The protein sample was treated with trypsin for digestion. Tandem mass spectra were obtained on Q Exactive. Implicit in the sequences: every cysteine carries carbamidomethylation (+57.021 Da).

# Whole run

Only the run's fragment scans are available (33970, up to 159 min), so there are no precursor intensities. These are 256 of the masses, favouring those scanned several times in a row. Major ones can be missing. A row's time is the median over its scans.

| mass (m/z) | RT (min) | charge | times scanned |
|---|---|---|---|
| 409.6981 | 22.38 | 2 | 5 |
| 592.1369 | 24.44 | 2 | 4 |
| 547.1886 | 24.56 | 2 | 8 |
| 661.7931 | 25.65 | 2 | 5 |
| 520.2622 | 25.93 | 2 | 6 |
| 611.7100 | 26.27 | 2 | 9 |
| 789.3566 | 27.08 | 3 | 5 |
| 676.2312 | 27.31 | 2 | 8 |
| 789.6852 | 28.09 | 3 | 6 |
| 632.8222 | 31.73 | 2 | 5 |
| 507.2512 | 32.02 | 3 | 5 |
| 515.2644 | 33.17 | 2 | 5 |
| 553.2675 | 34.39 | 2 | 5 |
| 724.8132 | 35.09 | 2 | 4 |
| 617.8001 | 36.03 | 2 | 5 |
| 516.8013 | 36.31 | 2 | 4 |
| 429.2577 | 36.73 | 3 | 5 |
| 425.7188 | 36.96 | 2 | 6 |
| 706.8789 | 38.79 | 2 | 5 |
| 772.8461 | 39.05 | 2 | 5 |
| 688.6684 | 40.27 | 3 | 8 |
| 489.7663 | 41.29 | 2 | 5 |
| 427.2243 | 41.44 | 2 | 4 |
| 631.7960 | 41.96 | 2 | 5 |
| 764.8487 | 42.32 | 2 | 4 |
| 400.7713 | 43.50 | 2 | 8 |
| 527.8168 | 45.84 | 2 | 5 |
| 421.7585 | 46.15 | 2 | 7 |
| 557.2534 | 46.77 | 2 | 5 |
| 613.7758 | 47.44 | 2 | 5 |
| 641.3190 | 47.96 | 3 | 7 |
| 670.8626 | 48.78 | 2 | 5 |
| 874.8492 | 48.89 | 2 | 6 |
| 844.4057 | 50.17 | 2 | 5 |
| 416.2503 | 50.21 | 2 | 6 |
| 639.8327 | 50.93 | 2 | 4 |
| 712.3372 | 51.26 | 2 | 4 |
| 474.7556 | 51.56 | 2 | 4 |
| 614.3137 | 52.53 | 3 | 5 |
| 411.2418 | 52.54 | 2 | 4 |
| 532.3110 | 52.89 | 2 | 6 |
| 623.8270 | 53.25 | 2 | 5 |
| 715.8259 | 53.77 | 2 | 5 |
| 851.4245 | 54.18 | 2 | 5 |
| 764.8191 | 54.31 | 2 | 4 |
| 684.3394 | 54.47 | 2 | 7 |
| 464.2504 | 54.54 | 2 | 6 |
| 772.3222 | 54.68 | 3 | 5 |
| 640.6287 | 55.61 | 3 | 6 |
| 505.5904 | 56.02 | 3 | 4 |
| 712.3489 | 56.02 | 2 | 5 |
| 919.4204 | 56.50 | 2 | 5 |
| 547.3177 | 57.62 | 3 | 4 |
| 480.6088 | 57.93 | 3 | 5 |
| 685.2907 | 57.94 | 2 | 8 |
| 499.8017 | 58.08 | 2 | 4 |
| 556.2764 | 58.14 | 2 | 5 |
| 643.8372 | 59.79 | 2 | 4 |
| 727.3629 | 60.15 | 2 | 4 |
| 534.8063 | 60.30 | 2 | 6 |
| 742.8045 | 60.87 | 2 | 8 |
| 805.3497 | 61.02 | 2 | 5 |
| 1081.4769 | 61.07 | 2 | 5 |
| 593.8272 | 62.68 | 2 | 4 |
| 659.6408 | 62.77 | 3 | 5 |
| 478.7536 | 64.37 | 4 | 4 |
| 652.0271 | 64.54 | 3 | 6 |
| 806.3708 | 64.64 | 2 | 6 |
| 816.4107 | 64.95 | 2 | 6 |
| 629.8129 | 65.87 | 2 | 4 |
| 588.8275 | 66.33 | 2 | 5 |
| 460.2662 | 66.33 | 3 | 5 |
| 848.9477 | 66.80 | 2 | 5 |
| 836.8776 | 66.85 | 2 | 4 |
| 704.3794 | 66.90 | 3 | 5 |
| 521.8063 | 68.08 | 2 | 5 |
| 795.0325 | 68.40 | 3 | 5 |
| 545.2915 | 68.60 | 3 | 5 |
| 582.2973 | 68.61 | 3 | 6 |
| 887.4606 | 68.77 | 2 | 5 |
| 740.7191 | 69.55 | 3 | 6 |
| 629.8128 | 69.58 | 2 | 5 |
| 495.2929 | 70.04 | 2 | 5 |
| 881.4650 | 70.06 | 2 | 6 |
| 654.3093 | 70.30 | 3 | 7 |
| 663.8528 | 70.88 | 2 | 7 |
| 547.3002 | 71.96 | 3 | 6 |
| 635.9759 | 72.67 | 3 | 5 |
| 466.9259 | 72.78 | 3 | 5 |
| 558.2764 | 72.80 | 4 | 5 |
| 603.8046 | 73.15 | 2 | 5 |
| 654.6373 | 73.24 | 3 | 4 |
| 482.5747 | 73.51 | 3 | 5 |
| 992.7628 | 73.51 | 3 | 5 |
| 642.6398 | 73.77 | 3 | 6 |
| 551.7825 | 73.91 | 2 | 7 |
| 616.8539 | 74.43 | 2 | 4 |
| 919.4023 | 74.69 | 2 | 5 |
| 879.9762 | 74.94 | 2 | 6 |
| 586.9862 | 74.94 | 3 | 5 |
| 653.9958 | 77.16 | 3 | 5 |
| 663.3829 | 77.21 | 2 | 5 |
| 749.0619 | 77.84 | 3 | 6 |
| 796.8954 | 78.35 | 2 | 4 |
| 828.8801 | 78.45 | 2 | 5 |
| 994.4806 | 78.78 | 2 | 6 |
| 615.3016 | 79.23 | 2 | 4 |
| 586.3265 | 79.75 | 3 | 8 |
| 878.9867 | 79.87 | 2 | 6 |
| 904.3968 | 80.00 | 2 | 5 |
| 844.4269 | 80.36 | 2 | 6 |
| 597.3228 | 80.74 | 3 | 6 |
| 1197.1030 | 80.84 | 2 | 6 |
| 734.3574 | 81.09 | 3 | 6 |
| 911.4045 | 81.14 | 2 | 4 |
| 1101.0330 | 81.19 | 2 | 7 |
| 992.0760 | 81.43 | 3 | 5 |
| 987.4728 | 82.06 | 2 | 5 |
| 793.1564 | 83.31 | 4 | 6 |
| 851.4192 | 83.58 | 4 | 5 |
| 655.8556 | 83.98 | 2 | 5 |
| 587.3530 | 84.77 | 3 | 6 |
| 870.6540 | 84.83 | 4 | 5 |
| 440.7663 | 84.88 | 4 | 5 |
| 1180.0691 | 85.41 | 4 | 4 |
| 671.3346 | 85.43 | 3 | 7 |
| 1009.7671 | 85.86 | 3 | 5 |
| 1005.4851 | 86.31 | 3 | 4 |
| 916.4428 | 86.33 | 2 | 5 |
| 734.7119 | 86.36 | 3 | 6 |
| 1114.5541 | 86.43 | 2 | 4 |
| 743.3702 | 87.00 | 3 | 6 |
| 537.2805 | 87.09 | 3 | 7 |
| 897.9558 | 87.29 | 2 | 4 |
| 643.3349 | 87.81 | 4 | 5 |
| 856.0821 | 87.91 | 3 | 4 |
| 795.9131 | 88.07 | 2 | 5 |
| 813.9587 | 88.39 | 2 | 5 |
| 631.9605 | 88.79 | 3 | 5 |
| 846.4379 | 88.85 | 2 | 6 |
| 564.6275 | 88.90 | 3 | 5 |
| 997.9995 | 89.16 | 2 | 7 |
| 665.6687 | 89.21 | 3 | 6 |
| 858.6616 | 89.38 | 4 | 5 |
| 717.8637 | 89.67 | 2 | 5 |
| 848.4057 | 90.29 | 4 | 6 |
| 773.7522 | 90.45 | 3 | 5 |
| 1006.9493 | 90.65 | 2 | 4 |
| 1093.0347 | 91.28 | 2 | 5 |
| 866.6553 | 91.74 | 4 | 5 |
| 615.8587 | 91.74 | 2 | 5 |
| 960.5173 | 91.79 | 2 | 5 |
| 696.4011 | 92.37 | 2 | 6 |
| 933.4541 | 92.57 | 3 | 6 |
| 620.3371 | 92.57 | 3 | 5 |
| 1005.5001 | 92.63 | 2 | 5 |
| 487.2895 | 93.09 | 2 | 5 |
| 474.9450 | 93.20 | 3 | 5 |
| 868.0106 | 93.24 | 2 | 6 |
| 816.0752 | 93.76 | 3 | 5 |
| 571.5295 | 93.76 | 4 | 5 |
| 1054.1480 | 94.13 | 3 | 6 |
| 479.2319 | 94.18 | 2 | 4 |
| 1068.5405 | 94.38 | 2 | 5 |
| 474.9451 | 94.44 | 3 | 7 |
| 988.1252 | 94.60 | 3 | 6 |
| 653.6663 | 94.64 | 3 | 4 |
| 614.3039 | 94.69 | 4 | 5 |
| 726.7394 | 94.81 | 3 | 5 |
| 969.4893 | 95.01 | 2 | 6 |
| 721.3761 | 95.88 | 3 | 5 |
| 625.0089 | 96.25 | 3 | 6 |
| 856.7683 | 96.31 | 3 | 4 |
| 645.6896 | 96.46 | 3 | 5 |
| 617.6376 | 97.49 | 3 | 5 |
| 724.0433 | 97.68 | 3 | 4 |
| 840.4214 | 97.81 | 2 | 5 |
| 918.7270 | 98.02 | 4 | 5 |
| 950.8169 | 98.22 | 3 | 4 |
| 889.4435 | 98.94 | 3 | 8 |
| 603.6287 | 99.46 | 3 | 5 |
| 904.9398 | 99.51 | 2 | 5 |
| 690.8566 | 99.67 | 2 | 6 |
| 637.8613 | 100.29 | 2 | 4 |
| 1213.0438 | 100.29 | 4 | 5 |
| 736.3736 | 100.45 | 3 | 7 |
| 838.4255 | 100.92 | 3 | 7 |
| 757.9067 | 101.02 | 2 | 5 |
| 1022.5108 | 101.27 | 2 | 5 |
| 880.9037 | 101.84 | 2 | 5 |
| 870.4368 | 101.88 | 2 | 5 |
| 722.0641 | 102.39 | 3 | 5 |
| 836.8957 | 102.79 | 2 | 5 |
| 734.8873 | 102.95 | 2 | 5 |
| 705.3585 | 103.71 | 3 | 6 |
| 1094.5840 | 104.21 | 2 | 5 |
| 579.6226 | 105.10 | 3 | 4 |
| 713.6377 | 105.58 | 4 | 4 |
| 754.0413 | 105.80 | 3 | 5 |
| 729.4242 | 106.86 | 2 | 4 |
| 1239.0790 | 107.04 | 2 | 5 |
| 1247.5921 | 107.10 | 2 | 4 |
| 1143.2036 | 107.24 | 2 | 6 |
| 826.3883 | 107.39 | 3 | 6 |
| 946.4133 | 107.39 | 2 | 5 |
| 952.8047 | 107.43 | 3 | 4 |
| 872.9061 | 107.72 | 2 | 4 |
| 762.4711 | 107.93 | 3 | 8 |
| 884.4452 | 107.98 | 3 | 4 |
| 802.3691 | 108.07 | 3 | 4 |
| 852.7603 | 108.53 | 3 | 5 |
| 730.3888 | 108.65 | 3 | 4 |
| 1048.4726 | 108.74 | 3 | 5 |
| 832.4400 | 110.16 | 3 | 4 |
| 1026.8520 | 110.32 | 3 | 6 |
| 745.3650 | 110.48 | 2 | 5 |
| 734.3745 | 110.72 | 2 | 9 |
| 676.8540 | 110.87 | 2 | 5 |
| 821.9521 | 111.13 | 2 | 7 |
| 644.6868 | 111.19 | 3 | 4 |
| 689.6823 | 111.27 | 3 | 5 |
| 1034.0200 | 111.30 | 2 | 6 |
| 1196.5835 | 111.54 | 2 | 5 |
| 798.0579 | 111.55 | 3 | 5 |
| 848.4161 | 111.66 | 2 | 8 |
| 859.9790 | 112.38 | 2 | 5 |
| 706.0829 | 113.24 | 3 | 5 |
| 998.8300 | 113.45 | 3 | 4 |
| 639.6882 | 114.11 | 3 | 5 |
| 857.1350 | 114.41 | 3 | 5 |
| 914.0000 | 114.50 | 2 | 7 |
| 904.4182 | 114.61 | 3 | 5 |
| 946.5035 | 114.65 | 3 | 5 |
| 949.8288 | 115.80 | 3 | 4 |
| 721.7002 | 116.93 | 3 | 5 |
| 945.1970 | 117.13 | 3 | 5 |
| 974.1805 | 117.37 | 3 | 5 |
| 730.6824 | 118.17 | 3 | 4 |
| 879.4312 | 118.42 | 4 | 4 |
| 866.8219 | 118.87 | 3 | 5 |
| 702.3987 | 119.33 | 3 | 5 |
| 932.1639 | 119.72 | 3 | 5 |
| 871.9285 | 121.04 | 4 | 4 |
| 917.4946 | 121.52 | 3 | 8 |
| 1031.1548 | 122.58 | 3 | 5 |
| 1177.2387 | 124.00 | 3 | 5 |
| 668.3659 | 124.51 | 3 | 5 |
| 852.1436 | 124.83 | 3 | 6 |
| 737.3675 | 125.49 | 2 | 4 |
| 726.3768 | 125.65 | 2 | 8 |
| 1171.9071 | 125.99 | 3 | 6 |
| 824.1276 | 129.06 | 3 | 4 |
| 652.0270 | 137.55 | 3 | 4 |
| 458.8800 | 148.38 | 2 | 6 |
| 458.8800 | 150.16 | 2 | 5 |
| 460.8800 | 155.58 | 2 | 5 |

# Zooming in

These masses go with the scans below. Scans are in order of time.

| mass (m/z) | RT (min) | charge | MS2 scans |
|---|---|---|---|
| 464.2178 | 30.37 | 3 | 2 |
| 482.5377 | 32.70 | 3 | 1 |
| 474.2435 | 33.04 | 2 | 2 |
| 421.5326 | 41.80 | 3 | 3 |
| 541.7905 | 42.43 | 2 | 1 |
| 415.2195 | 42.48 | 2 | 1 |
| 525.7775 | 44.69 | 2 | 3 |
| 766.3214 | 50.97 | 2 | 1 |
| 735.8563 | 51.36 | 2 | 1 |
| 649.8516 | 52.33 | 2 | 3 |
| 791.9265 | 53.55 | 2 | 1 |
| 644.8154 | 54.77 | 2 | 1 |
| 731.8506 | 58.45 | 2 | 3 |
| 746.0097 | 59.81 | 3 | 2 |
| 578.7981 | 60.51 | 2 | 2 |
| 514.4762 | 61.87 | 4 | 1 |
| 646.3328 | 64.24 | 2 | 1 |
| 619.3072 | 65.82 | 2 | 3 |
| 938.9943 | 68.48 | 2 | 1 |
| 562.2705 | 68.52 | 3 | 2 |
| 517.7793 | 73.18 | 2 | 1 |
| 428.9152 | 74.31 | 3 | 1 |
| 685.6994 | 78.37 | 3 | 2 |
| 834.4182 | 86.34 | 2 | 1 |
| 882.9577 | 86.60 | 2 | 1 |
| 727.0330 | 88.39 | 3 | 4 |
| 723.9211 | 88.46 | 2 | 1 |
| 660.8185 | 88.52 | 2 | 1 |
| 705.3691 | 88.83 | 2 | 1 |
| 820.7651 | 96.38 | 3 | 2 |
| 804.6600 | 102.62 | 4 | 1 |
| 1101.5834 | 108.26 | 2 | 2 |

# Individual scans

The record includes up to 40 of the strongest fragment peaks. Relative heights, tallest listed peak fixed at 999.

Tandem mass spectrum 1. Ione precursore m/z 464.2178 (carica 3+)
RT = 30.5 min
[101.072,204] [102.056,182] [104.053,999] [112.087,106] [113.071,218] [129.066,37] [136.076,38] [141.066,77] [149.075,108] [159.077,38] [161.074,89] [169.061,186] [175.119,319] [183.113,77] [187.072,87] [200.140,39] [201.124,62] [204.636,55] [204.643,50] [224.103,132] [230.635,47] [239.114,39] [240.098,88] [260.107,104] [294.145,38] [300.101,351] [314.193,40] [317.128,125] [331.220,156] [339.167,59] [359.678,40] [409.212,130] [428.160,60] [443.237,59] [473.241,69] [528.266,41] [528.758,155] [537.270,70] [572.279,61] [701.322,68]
Potential peptides:
- EGMQQVEEERR 99%
Peak labels:
101.072 → imm Q
102.056 → a1
104.053 → imm M
112.087 → imm R-NH3
159.077 → a2
169.061 → b2-H2O
175.119 → y1
187.072 → b2
230.635 → y3^2+
260.107 → int(MQ)
300.101 → b3-H2O
314.193 → y2-NH3
317.128 → int(GMQ)
331.220 → y2
359.678 → y5^2+
409.212 → y6^2+
428.160 → b4-H2O
443.237 → y3-NH3
473.241 → y7^2+
528.266 → y8-H2O^2+
528.758 → y8-NH3^2+
537.270 → y8^2+
572.279 → y4-NH3
701.322 → y5-NH3

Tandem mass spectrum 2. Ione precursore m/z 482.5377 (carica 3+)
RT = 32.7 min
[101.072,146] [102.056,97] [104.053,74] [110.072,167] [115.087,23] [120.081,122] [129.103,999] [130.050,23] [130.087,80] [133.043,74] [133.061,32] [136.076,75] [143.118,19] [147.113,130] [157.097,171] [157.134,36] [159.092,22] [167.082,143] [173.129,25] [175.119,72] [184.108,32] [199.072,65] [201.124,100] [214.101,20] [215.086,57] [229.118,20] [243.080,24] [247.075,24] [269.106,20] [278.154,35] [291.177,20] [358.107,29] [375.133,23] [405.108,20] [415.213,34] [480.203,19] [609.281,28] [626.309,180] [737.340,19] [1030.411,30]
Potential peptides:
- GVQMDCEPNHMK 99%
Peak labels:
101.072 → imm Q
102.056 → imm E
104.053 → imm M
110.072 → imm H
129.103 → a2
130.087 → y1-NH3
133.043 → imm C(cam)
147.113 → y1
157.097 → b2
247.075 → int(MD)
269.106 → int(HM)
278.154 → y2
375.133 → int(QMD)
405.108 → int(DCE)
415.213 → y3
480.203 → int(PNHM)
609.281 → y5-NH3
626.309 → y5
737.340 → y6-H2O
1030.411 → y8

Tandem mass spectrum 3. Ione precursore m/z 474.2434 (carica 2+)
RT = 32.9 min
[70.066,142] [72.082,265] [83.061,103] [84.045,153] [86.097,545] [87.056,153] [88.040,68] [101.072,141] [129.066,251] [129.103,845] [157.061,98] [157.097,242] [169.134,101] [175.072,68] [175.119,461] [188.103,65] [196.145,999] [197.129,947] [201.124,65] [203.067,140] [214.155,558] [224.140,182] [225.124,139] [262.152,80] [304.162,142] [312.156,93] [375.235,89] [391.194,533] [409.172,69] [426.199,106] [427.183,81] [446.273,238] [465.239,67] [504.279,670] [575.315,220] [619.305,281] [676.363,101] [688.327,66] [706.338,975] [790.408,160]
Potential peptides:
- QISDLSER 99%
Peak labels:
84.045 → imm E-H2O
86.097 → imm L/I
88.040 → imm D
101.072 → a1
175.072 → int(SD-CO)
175.119 → y1
201.124 → int(IS)
203.067 → int(SD)
214.155 → a2
224.140 → b2-H2O
225.124 → b2-NH3
304.162 → y2
312.156 → b3-NH3
391.194 → y3
426.199 → b4-H2O
427.183 → b4-NH3
465.239 → p-H2O^2+
504.279 → y4
619.305 → y5
688.327 → y6-H2O
706.338 → y6

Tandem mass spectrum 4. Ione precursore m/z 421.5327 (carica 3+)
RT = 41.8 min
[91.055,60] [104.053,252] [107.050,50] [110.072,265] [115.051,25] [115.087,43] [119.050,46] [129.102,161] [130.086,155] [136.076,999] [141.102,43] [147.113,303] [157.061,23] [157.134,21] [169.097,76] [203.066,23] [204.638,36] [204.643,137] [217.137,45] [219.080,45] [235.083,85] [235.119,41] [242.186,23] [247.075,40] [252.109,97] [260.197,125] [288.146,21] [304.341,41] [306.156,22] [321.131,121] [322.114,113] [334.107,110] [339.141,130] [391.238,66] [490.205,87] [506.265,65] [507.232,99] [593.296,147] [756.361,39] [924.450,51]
Potential peptides:
- SNHPAYSDMIK 99%
Peak labels:
104.053 → imm M
110.072 → imm H
129.102 → y1-H2O
130.086 → y1-NH3
136.076 → imm Y
141.102 → int(PA-CO)
147.113 → y1
169.097 → int(PA)
203.066 → int(SD)
219.080 → int(DM-CO)
235.119 → int(HP)
242.186 → y2-H2O
247.075 → int(DM)
252.109 → int(NH)
260.197 → y2
288.146 → y5-H2O^2+
306.156 → int(HPA)
321.131 → b3-H2O
322.114 → b3-NH3
334.107 → int(SDM)
339.141 → b3
391.238 → y3
490.205 → b5-NH3
506.265 → y4
507.232 → b5
593.296 → y5
756.361 → y6
924.450 → y8

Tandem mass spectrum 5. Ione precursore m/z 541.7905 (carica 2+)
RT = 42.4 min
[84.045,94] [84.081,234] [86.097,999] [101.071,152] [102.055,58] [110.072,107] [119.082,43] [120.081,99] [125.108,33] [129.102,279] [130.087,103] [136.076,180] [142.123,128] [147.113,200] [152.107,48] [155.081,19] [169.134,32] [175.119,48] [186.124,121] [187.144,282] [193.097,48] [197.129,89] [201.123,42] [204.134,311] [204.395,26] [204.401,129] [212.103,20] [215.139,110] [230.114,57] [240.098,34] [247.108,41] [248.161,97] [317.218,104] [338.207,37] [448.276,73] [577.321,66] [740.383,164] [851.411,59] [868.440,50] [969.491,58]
Potential peptides:
- LTQYESLTK 99%
Peak labels:
84.045 → imm E-H2O
84.081 → imm K-NH3
86.097 → imm L/I
101.071 → imm Q
102.055 → imm E
129.102 → y1-H2O
130.087 → y1-NH3
136.076 → imm Y
147.113 → y1
187.144 → a2
197.129 → b2-H2O
201.123 → int(SL)
212.103 → int(TQ-H2O)
215.139 → b2
230.114 → int(TQ)
248.161 → y2
448.276 → y4
577.321 → y5
740.383 → y6
851.411 → y7-NH3
868.440 → y7
969.491 → y8

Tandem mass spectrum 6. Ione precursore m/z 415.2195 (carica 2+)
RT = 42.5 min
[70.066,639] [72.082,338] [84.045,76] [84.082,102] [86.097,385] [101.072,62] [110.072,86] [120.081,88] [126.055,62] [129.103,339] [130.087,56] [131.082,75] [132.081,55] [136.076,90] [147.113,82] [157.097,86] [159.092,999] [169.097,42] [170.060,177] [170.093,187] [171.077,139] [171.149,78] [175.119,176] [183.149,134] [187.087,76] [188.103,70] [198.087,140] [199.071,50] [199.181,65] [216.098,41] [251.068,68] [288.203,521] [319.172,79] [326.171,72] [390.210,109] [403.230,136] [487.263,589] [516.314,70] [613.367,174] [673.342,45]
Potential peptides:
- GVWPASGR 85%
Peak labels:
70.066 → imm P
72.082 → imm V
129.103 → a2
157.097 → b2
159.092 → imm W
169.097 → int(PA)
175.119 → y1
198.087 → int(ASG-H2O)
216.098 → int(ASG)
319.172 → y3
390.210 → y4
487.263 → y5
673.342 → y6

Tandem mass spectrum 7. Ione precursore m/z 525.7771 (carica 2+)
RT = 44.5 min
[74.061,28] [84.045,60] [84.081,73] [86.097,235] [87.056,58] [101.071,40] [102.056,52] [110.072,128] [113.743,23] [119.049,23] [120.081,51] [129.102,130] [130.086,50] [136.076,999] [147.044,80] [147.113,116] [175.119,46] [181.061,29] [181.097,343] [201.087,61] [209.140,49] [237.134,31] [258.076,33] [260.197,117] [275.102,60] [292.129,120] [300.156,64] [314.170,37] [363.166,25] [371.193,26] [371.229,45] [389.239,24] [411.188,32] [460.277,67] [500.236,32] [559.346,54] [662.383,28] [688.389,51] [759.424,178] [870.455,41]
Potential peptides:
- YQAEVAELK 99%
Peak labels:
84.045 → imm E-H2O
84.081 → imm K-NH3
86.097 → imm L/I
101.071 → imm Q
102.056 → imm E
129.102 → y1-H2O
130.086 → y1-NH3
136.076 → imm Y
147.113 → y1
201.087 → int(AE)
260.197 → y2
275.102 → b2-NH3
292.129 → b2
300.156 → int(AEV)
314.170 → int(AEL)
363.166 → b3
371.193 → int(AEVA)
371.229 → y3-H2O
389.239 → y3
460.277 → y4
559.346 → y5
688.389 → y6
759.424 → y7
870.455 → y8-NH3

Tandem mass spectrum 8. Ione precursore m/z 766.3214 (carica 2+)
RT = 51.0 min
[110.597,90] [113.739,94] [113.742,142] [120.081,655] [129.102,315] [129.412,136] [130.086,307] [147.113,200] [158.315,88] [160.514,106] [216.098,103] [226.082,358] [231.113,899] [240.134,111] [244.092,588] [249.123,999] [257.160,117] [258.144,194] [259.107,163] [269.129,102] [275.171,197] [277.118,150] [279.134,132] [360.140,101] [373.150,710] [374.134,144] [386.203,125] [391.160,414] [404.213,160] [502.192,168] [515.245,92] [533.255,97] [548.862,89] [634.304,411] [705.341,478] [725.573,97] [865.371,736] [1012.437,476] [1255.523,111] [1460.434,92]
Potential peptides:
- EFNEFCATEEQK 99%
Peak labels:
120.081 → imm F
129.102 → y1-H2O
130.086 → y1-NH3
147.113 → y1
216.098 → int(NE-CO)
226.082 → int(NE-H2O)
244.092 → int(NE)
249.123 → a2
257.160 → y2-H2O
258.144 → y2-NH3
259.107 → b2-H2O
275.171 → y2
277.118 → b2
360.140 → int(TEE)
373.150 → b3-H2O
374.134 → b3-NH3
386.203 → y3-H2O
391.160 → b3
404.213 → y3
502.192 → b4-H2O
515.245 → y4-H2O
533.255 → y4
634.304 → y5
705.341 → y6
865.371 → y7
1012.437 → y8
1255.523 → y10

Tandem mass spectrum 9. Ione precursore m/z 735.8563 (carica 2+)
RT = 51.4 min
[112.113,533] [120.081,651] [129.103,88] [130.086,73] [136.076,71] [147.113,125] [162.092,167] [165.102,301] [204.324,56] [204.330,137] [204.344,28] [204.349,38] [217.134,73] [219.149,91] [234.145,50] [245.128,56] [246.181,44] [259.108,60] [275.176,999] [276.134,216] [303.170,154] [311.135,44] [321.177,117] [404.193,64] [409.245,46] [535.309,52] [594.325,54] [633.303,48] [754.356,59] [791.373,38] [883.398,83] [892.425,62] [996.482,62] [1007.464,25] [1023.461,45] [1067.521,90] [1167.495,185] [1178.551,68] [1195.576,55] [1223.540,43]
Potential peptides:
- FQQALECGGAYVK 99%
Peak labels:
120.081 → imm F
129.103 → y1-H2O
130.086 → y1-NH3
136.076 → imm Y
147.113 → y1
246.181 → y2
259.108 → b2-NH3
276.134 → b2
404.193 → b3
409.245 → y3
594.325 → y6
754.356 → y7
883.398 → y8
996.482 → y9
1067.521 → y10
1178.551 → y11-NH3
1195.576 → y11

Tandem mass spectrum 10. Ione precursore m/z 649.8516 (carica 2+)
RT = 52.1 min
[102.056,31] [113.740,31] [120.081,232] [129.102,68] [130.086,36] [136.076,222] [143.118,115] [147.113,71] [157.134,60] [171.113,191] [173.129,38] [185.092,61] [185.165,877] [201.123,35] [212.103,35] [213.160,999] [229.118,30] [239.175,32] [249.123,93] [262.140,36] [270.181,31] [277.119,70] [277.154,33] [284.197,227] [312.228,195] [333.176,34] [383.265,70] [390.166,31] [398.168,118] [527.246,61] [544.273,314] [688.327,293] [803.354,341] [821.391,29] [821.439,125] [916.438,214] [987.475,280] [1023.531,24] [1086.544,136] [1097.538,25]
Potential peptides:
- VLVALDGSPNADK 99%
Peak labels:
129.102 → y1-H2O
130.086 → y1-NH3
143.118 → int(VA-CO)
147.113 → y1
171.113 → int(VA)
185.092 → int(SP)
185.165 → a2
201.123 → int(LD-CO)
212.103 → int(PN)
213.160 → b2
229.118 → int(LD)
262.140 → y2
284.197 → int(LVA)
312.228 → b3
333.176 → y3
383.265 → b4
398.168 → int(PNAD)
527.246 → y5-NH3
544.273 → y5
688.327 → y7
803.354 → y8
916.438 → y9
987.475 → y10
1086.544 → y11

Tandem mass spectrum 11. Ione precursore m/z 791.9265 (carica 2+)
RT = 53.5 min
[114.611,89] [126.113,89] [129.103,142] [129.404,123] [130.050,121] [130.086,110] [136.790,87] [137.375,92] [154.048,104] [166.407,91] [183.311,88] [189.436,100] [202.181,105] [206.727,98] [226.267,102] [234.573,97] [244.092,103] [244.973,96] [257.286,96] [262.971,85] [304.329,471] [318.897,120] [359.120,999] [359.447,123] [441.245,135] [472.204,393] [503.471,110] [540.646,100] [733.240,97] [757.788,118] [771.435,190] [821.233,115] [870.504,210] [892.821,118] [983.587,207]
Potential peptides:
- (ac)-SNDLQIVSPNTKPK 99%
Peak labels:
129.103 → y1-H2O
130.050 → b1
130.086 → y1-NH3
244.092 → b2
359.120 → b3
441.245 → int(PNTK)
472.204 → b4
771.435 → y7
870.504 → y8
983.587 → y9

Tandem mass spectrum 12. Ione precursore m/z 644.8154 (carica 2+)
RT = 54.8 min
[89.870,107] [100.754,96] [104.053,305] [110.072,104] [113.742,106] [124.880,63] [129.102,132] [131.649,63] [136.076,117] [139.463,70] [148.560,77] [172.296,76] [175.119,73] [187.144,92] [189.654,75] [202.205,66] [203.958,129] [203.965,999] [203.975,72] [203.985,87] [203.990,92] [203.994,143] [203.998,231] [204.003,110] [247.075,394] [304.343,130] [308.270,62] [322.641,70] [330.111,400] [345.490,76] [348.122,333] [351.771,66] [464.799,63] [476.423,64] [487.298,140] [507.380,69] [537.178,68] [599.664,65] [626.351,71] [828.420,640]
Potential peptides:
- MDTLPEDIQAR 80%
Peak labels:
104.053 → imm M
175.119 → y1
247.075 → b2
330.111 → b3-H2O
348.122 → b3
487.298 → y4
828.420 → y7

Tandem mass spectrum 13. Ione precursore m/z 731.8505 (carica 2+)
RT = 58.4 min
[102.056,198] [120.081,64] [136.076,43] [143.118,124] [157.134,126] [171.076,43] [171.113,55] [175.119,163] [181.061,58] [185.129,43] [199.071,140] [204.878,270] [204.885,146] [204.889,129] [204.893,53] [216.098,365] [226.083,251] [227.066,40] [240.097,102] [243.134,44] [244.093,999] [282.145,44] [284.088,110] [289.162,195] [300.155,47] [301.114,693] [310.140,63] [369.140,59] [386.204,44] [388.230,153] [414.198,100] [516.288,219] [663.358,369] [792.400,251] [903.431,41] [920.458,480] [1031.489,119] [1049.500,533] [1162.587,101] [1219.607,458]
Potential peptides:
- NEGLEQEFQVNR 99%
Peak labels:
102.056 → imm E
120.081 → imm F
143.118 → int(GL-CO)
171.113 → int(GL)
175.119 → y1
216.098 → a2
226.083 → b2-H2O
227.066 → b2-NH3
243.134 → int(LE)
244.093 → b2
282.145 → int(EGL-H2O)
284.088 → b3-NH3
289.162 → y2
300.155 → int(EGL)
301.114 → b3
386.204 → a4
388.230 → y3
414.198 → b4
516.288 → y4
663.358 → y5
792.400 → y6
903.431 → y7-NH3
920.458 → y7
1031.489 → y8-H2O
1049.500 → y8
1162.587 → y9
1219.607 → y10

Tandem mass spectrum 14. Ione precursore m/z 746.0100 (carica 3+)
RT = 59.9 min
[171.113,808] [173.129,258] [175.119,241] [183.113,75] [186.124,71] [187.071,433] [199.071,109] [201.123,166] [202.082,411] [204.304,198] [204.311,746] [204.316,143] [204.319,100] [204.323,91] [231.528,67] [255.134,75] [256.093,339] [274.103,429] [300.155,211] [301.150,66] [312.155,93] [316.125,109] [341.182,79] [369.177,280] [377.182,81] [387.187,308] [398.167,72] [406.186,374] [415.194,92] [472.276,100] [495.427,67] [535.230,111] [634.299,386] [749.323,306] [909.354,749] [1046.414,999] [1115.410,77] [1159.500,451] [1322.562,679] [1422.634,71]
Potential peptides:
- IGESLNSNVYLHCDVEACR 99%
Peak labels:
171.113 → b2
173.129 → int(SL-CO)
175.119 → y1
183.113 → int(SL-H2O)
187.071 → int(GE)
201.123 → int(SL)
202.082 → int(NS)
256.093 → int(GES-H2O)
274.103 → int(GES)
300.155 → b3
301.150 → int(SNV)
316.125 → int(NSN)
369.177 → b4-H2O
377.182 → int(NVY)
387.187 → b4
406.186 → y3
415.194 → int(NSNV)
535.230 → y4
634.299 → y5
749.323 → y6
909.354 → y7
1046.414 → y8
1159.500 → y9
1322.562 → y10

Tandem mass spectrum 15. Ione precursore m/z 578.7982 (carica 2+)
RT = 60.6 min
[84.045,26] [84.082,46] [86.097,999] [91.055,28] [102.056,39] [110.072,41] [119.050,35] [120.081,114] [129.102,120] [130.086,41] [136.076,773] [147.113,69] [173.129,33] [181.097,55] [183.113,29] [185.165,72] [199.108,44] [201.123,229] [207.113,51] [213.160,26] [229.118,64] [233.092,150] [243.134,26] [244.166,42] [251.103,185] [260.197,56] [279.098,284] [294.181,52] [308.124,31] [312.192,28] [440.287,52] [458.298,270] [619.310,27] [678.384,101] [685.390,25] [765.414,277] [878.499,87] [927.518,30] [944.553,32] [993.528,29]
Potential peptides:
- YDISGYPTLK 99%
Peak labels:
84.082 → imm K-NH3
86.097 → imm L/I
129.102 → y1-H2O
130.086 → y1-NH3
136.076 → imm Y
147.113 → y1
173.129 → int(IS-CO)
181.097 → int(PT-H2O)
183.113 → int(IS-H2O)
199.108 → int(PT)
201.123 → int(IS)
229.118 → int(DI)
251.103 → a2
260.197 → y2
279.098 → b2
294.181 → int(PTL-H2O)
308.124 → int(SGY)
312.192 → int(PTL)
440.287 → y4-H2O
458.298 → y4
678.384 → y6
765.414 → y7
878.499 → y8
993.528 → y9

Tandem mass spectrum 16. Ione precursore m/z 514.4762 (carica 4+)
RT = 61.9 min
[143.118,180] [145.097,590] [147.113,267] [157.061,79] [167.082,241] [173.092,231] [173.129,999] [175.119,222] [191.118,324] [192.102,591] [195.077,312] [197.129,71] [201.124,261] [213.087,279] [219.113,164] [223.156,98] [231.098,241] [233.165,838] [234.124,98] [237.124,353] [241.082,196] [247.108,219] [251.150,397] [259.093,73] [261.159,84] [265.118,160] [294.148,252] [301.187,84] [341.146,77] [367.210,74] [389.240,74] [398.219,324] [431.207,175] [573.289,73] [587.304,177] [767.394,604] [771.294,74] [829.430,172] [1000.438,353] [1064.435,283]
Potential peptides:
- EEYTAFLHPEEYDHM(ox)K 90%
Peak labels:
147.113 → y1
231.098 → a2
241.082 → b2-H2O
259.093 → b2
294.148 → y2
367.210 → y3-CH4SO
431.207 → y3
1000.438 → y8-CH4SO
1064.435 → y8

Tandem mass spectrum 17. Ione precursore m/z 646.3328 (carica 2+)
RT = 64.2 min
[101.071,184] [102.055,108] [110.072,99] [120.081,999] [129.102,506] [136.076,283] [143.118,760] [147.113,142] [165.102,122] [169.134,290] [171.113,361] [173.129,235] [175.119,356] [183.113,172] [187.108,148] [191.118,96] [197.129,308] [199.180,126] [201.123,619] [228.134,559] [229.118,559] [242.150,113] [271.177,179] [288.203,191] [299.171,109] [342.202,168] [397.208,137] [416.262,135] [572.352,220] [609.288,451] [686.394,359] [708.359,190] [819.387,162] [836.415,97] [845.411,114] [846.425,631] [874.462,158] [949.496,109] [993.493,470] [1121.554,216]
Potential peptides:
- GLGAFCNGVQLR 99%
Peak labels:
101.071 → imm Q
120.081 → imm F
143.118 → a2
171.113 → b2
175.119 → y1
228.134 → b3
242.150 → int(QL)
271.177 → y2-NH3
288.203 → y2
299.171 → b4
416.262 → y3
572.352 → y5
686.394 → y6
846.425 → y7
993.493 → y8
1121.554 → y10
Probably co-isolated: EVIIQVPDSYK/2 at m/z 645.85, with y1 147.113, b2 229.118, b3 342.202, y3 397.208, y5 609.288, y6 708.359, y7 836.415, y8 949.496

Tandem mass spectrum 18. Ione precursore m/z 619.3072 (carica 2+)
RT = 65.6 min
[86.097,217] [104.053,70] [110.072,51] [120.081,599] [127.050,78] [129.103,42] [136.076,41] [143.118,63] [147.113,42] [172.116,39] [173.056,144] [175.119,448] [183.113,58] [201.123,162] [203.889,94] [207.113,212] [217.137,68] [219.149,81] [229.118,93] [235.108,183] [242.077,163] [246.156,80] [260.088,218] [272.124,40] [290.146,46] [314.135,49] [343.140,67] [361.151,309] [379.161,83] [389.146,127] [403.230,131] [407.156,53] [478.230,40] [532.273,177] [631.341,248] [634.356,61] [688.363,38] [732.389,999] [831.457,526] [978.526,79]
Potential peptides:
- GDSFVTVELDR 99%
Peak labels:
86.097 → imm L/I
120.081 → imm F
173.056 → b2
175.119 → y1
183.113 → int(VT-H2O)
201.123 → int(VT)
207.113 → int(SF-CO)
229.118 → int(VE)
235.108 → int(SF)
242.077 → b3-H2O
260.088 → b3
290.146 → y2
379.161 → a4
389.146 → b4-H2O
403.230 → y3
407.156 → b4
532.273 → y4
631.341 → y5
732.389 → y6
831.457 → y7
978.526 → y8

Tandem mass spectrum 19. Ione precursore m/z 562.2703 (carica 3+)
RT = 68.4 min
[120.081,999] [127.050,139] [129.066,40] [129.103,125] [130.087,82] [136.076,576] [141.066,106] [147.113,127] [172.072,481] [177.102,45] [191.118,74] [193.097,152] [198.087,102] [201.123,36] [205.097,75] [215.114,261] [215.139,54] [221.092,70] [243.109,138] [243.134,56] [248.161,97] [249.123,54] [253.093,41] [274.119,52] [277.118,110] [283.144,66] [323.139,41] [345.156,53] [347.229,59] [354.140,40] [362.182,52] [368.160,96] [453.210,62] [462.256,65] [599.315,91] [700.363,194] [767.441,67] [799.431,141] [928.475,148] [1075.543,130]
Potential peptides:
- GGGAFGYFEVTHDVTK 99%
Peak labels:
120.081 → imm F
129.066 → int(GA)
129.103 → y1-H2O
130.087 → y1-NH3
136.076 → imm Y
147.113 → y1
172.072 → b3
177.102 → int(FG-CO)
193.097 → int(GY-CO)
201.123 → int(VT)
205.097 → int(FG)
215.114 → a4
221.092 → int(GY)
243.109 → b4
248.161 → y2
249.123 → int(FE-CO)
253.093 → int(HD)
277.118 → int(FE)
347.229 → y3
354.140 → int(THD)
368.160 → int(FGY)
453.210 → int(VTHD)
462.256 → y4
599.315 → y5
700.363 → y6
799.431 → y7
928.475 → y8
1075.543 → y9

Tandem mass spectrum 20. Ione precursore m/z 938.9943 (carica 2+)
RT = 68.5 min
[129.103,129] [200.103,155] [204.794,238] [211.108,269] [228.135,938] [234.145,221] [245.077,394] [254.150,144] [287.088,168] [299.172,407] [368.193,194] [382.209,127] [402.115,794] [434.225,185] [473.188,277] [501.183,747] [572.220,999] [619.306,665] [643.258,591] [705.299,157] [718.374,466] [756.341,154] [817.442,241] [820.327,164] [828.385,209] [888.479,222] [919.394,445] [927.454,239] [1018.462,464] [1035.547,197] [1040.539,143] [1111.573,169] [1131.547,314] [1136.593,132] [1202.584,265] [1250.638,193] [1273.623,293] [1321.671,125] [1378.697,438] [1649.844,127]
Potential peptides:
- VQASLGANTFAVVGQAESK 99%
Peak labels:
129.103 → y1-H2O
211.108 → b2-NH3
228.135 → b2
234.145 → y2
299.172 → b3
368.193 → b4-H2O
434.225 → y4
619.306 → y6
718.374 → y7
817.442 → y8
888.479 → y9
1035.547 → y10
1136.593 → y11
1250.638 → y12
1321.671 → y13
1378.697 → y14
1649.844 → y17

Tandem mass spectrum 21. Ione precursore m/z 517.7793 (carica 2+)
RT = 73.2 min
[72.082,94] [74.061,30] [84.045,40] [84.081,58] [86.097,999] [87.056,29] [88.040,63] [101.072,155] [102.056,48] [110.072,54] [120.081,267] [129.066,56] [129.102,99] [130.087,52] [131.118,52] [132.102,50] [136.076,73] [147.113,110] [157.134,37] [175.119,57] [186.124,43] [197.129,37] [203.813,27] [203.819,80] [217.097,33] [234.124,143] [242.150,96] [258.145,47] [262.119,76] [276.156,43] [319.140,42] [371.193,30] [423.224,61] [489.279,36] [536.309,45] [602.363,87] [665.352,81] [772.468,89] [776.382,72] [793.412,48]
Potential peptides:
- GALQELFEK 99%
Peak labels:
84.045 → imm E-H2O
84.081 → imm K-NH3
86.097 → imm L/I
101.072 → a2
102.056 → imm E
120.081 → imm F
129.066 → b2
129.102 → y1-H2O
130.087 → y1-NH3
147.113 → y1
242.150 → b3
258.145 → y2-H2O
276.156 → y2
371.193 → int(LQE)
423.224 → y3
536.309 → y4
665.352 → y5
776.382 → y6-NH3
793.412 → y6

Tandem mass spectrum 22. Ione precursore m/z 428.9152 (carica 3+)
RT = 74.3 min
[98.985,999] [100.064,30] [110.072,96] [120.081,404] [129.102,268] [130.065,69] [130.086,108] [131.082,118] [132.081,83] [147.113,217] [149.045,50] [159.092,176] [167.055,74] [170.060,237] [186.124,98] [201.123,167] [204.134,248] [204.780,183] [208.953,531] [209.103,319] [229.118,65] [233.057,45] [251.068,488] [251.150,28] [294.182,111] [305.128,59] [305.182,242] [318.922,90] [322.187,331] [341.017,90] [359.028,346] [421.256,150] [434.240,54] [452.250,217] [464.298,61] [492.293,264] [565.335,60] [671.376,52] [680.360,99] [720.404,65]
Potential peptides:
- AHIVAIDIFTGK 99%
Peak labels:
110.072 → imm H
120.081 → imm F
129.102 → y1-H2O
130.086 → y1-NH3
147.113 → y1
186.124 → y2-H2O
201.123 → int(ID-CO)
204.134 → y2
209.103 → b2
229.118 → int(ID)
251.150 → int(HI)
305.182 → y3
322.187 → b3
421.256 → b4
434.240 → y4-H2O
452.250 → y4
464.298 → a5
492.293 → b5
565.335 → y5
680.360 → y6
720.404 → b7

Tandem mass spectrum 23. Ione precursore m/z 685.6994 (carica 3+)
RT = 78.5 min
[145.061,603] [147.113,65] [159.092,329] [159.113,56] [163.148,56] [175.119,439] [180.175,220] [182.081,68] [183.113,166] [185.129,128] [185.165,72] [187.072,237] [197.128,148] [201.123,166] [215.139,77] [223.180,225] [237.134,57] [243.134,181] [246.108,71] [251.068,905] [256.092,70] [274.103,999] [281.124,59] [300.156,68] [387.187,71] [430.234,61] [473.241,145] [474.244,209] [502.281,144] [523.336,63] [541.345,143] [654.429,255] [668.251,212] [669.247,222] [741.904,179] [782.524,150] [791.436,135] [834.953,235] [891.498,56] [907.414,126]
Potential peptides:
- SGQ(deam)LSVDAIAFGHRLPMVR 90%
Peak labels:
145.061 → b2
175.119 → y1
183.113 → int(LS-H2O)
185.129 → int(AI)
187.072 → int(GQ(deam))
201.123 → int(LS)
243.134 → y4-NH3^2+
246.108 → a3
256.092 → b3-H2O
274.103 → b3
300.156 → int(GQ(deam)L)
387.187 → b4
502.281 → y4
741.904 → y13^2+
791.436 → y14^2+
834.953 → y15^2+
891.498 → y16^2+

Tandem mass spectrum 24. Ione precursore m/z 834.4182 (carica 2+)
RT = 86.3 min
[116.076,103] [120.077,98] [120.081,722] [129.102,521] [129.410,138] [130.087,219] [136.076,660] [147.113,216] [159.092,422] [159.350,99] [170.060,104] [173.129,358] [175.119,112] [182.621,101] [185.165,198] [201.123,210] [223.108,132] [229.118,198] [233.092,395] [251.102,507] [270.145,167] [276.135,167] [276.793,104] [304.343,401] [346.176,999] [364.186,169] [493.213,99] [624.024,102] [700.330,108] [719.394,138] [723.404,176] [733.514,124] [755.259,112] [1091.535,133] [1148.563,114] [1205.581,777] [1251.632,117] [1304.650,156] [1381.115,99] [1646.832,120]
Potential peptides:
- YSLVGGAWDSISDVAK 90%
Peak labels:
129.102 → y1-H2O
130.087 → y1-NH3
136.076 → imm Y
147.113 → y1
159.092 → imm W
201.123 → y2-NH3
223.108 → a2
233.092 → b2-H2O
251.102 → b2
346.176 → b3-H2O
364.186 → b3
719.394 → y7
1091.535 → y10
1148.563 → y11
1205.581 → y12
1304.650 → y13

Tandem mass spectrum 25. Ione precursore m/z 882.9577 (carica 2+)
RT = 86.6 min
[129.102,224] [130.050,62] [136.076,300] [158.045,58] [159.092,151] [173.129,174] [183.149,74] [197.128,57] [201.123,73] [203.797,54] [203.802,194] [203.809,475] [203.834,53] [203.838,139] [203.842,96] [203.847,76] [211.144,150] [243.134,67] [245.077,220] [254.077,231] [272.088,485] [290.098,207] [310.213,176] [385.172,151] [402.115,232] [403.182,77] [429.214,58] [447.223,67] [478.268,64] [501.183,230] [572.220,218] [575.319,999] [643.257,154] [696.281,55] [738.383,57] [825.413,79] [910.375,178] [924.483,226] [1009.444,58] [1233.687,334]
Potential peptides:
- DSSLEPLVVSYPPFSK 99%
Peak labels:
129.102 → y1-H2O
136.076 → imm Y
173.129 → int(SL-CO)
183.149 → int(PL-CO)
201.123 → int(SL)
211.144 → int(PL)
243.134 → int(LE)
272.088 → b3-H2O
290.098 → b3
310.213 → int(PLV)
385.172 → b4-H2O
403.182 → b4
429.214 → int(PPFS)
447.223 → int(VSYP)
478.268 → y4
575.319 → y5
738.383 → y6
825.413 → y7
924.483 → y8
1233.687 → y11

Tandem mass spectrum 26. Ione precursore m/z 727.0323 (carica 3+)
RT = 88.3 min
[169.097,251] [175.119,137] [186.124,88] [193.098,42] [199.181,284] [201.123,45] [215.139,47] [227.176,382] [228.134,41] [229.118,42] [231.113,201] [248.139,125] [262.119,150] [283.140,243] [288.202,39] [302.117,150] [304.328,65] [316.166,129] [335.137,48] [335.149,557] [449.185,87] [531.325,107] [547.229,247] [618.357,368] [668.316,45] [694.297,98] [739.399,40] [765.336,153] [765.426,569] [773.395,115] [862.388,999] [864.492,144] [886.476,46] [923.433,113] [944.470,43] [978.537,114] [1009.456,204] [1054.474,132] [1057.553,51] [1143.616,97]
Potential peptides:
- GYNPHVSPAMFNVFSTAALR 99%
Peak labels:
175.119 → y1
193.098 → a2
288.202 → y2
335.137 → b3
531.325 → y5
618.357 → y6
668.316 → b6
765.426 → y7
864.492 → y8
923.433 → b9
978.537 → y9
1054.474 → b10

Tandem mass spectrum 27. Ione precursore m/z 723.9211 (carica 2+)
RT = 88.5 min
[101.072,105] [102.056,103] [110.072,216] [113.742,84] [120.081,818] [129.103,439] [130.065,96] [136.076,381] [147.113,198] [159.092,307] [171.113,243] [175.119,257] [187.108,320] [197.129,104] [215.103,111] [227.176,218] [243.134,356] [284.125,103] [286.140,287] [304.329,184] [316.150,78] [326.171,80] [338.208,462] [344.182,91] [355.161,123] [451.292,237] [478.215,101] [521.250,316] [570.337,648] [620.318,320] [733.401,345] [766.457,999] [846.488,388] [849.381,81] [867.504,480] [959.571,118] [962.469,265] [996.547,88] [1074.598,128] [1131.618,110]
Potential peptides:
- (pyro)-QLLLETPVPVAQR 99%
Peak labels:
101.072 → imm Q
102.056 → imm E
175.119 → y1
197.129 → a2
326.171 → int(LET-H2O)
338.208 → b3
344.182 → int(LET)
451.292 → b4
570.337 → y5
766.457 → y7
867.504 → y8
996.547 → y9
Probably co-isolated: SDIGDILLVGGMTR/2 at m/z 723.89, with b3 316.150, y5 521.250, y6 620.318, y7 733.401, y8 846.488, y9 959.571, y10 1074.598, y11 1131.618

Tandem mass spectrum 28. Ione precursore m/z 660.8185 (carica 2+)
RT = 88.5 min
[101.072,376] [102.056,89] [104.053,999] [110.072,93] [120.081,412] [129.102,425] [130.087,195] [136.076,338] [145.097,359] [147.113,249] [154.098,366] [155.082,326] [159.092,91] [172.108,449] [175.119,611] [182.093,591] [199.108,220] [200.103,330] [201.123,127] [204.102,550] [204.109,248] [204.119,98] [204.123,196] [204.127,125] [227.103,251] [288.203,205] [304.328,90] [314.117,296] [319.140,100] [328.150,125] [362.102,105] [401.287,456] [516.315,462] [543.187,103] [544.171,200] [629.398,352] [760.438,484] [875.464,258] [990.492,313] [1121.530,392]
Potential peptides:
- QAMDDMLDILR 99%
Peak labels:
101.072 → a1
104.053 → imm M
172.108 → a2
175.119 → y1
182.093 → b2-H2O
200.103 → b2
288.203 → y2
314.117 → b3-NH3
362.102 → int(MDD)
401.287 → y3
516.315 → y4
543.187 → b5-H2O
544.171 → b5-NH3
629.398 → y5
760.438 → y6
875.464 → y7
990.492 → y8
1121.530 → y9

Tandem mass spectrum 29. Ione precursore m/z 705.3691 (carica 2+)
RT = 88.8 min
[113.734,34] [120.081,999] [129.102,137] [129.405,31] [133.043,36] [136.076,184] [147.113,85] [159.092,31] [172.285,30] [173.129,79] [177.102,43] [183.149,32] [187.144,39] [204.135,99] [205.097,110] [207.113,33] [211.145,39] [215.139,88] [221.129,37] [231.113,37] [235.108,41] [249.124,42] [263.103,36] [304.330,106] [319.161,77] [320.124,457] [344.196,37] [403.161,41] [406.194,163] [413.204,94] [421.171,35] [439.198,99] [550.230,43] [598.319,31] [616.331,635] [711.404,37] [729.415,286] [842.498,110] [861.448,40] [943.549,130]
Potential peptides:
- FGDFTILPLSDGK 99%
Peak labels:
120.081 → imm F
129.102 → y1-H2O
147.113 → y1
177.102 → a2
183.149 → int(LP-CO)
187.144 → int(TI-CO)
204.135 → y2
205.097 → b2
211.145 → int(LP)
215.139 → int(TI)
221.129 → int(FT-CO)
231.113 → int(FT-H2O)
235.108 → int(DF-CO)
249.124 → int(FT)
263.103 → int(DF)
319.161 → y3
320.124 → b3
406.194 → y4
413.204 → int(PLSD)
421.171 → int(GDFT)
550.230 → b5-H2O
598.319 → y6-H2O
616.331 → y6
711.404 → y7-H2O
729.415 → y7
842.498 → y8
943.549 → y9

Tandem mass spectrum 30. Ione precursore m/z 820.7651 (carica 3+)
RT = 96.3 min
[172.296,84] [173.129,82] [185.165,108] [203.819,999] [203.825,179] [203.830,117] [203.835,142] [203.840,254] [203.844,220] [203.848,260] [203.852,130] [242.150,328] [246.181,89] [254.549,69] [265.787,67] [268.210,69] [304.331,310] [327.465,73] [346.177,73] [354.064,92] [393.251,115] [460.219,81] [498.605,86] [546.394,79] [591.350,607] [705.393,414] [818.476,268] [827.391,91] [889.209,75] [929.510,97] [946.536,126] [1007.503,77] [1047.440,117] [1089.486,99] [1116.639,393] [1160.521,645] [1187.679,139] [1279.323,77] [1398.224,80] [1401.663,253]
Potential peptides:
- ISDTHSSVFDALAGIQLNPTFVK 99%
Peak labels:
173.129 → a2
242.150 → int(IQ)
246.181 → y2
346.177 → int(PTF)
393.251 → y3
460.219 → int(NPTF)
591.350 → y5
705.393 → y6
818.476 → y7
827.391 → b8
929.510 → y8-NH3
946.536 → y8
1089.486 → b10
1116.639 → y10
1160.521 → b11
1187.679 → y11
1401.663 → b14

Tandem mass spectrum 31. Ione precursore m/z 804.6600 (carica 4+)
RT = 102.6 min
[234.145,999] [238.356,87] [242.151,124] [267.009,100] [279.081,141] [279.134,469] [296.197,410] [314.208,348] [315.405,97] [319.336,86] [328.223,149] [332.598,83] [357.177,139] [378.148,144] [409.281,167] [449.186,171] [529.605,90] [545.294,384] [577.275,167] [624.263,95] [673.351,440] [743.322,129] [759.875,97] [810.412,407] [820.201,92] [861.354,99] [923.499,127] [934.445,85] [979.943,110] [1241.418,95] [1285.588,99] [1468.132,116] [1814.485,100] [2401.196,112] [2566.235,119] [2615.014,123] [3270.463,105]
Potential peptides:
- LVTLLQTLGDRFSDQEIDDMLHGAPVDSK via the M+2 peak 60%
Peak labels:
234.145 → y2
242.151 → int(LQ)
296.197 → b3-H2O
314.208 → b3
328.223 → int(TLL)
409.281 → b4-H2O
545.294 → y5
673.351 → y7
810.412 → y8
923.499 → y9

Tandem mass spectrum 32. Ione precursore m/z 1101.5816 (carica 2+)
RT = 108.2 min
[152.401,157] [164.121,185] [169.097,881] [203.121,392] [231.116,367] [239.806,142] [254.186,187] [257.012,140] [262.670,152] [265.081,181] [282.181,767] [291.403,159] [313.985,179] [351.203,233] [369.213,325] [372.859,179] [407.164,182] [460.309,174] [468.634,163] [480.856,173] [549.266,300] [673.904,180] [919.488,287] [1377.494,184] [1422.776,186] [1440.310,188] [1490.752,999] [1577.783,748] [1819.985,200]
Potential peptides:
- VMLPALSPTMELGTIVSWEK 90%
Peak labels:
203.121 → a2
231.116 → b2
282.181 → int(LPA)
369.213 → int(PALS)
549.266 → y4
919.488 → y8
1490.752 → y13
1577.783 → y14

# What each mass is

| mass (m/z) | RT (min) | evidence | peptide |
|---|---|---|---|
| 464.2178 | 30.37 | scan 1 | EGMQQVEEERR |
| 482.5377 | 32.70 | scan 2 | GVQMDCEPNHMK |
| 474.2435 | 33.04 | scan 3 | QISDLSER |
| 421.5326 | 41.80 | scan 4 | SNHPAYSDMIK |
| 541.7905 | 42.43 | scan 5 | LTQYESLTK |
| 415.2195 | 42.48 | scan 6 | GVWPASGR |
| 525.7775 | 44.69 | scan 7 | YQAEVAELK |
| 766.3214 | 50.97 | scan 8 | EFNEFCATEEQK |
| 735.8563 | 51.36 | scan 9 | FQQALECGGAYVK |
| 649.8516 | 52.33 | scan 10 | VLVALDGSPNADK |
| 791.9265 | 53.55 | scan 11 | (ac)-SNDLQIVSPNTKPK |
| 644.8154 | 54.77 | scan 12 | MDTLPEDIQAR (uncertain) |
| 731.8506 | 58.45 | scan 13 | NEGLEQEFQVNR |
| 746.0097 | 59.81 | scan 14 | IGESLNSNVYLHCDVEACR |
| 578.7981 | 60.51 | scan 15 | YDISGYPTLK |
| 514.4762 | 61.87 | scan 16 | EEYTAFLHPEEYDHM(ox)K |
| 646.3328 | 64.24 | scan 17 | GLGAFCNGVQLR |
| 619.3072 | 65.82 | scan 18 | GDSFVTVELDR |
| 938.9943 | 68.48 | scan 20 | VQASLGANTFAVVGQAESK |
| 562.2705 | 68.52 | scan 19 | GGGAFGYFEVTHDVTK |
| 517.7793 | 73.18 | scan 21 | GALQELFEK |
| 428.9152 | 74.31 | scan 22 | AHIVAIDIFTGK |
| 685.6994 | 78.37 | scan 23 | SGQ(deam)LSVDAIAFGHRLPMVR |
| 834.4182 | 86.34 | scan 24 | YSLVGGAWDSISDVAK |
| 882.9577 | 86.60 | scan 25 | DSSLEPLVVSYPPFSK |
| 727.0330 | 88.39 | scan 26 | GYNPHVSPAMFNVFSTAALR |
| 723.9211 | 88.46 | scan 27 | (pyro)-QLLLETPVPVAQR |
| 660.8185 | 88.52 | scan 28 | QAMDDMLDILR |
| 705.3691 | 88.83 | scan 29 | FGDFTILPLSDGK |
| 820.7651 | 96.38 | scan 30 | ISDTHSSVFDALAGIQLNPTFVK |
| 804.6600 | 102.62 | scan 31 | LVTLLQTLGDRFSDQEIDDMLHGAPVDSK via the M+2 peak (uncertain) |
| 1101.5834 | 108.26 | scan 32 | VMLPALSPTMELGTIVSWEK |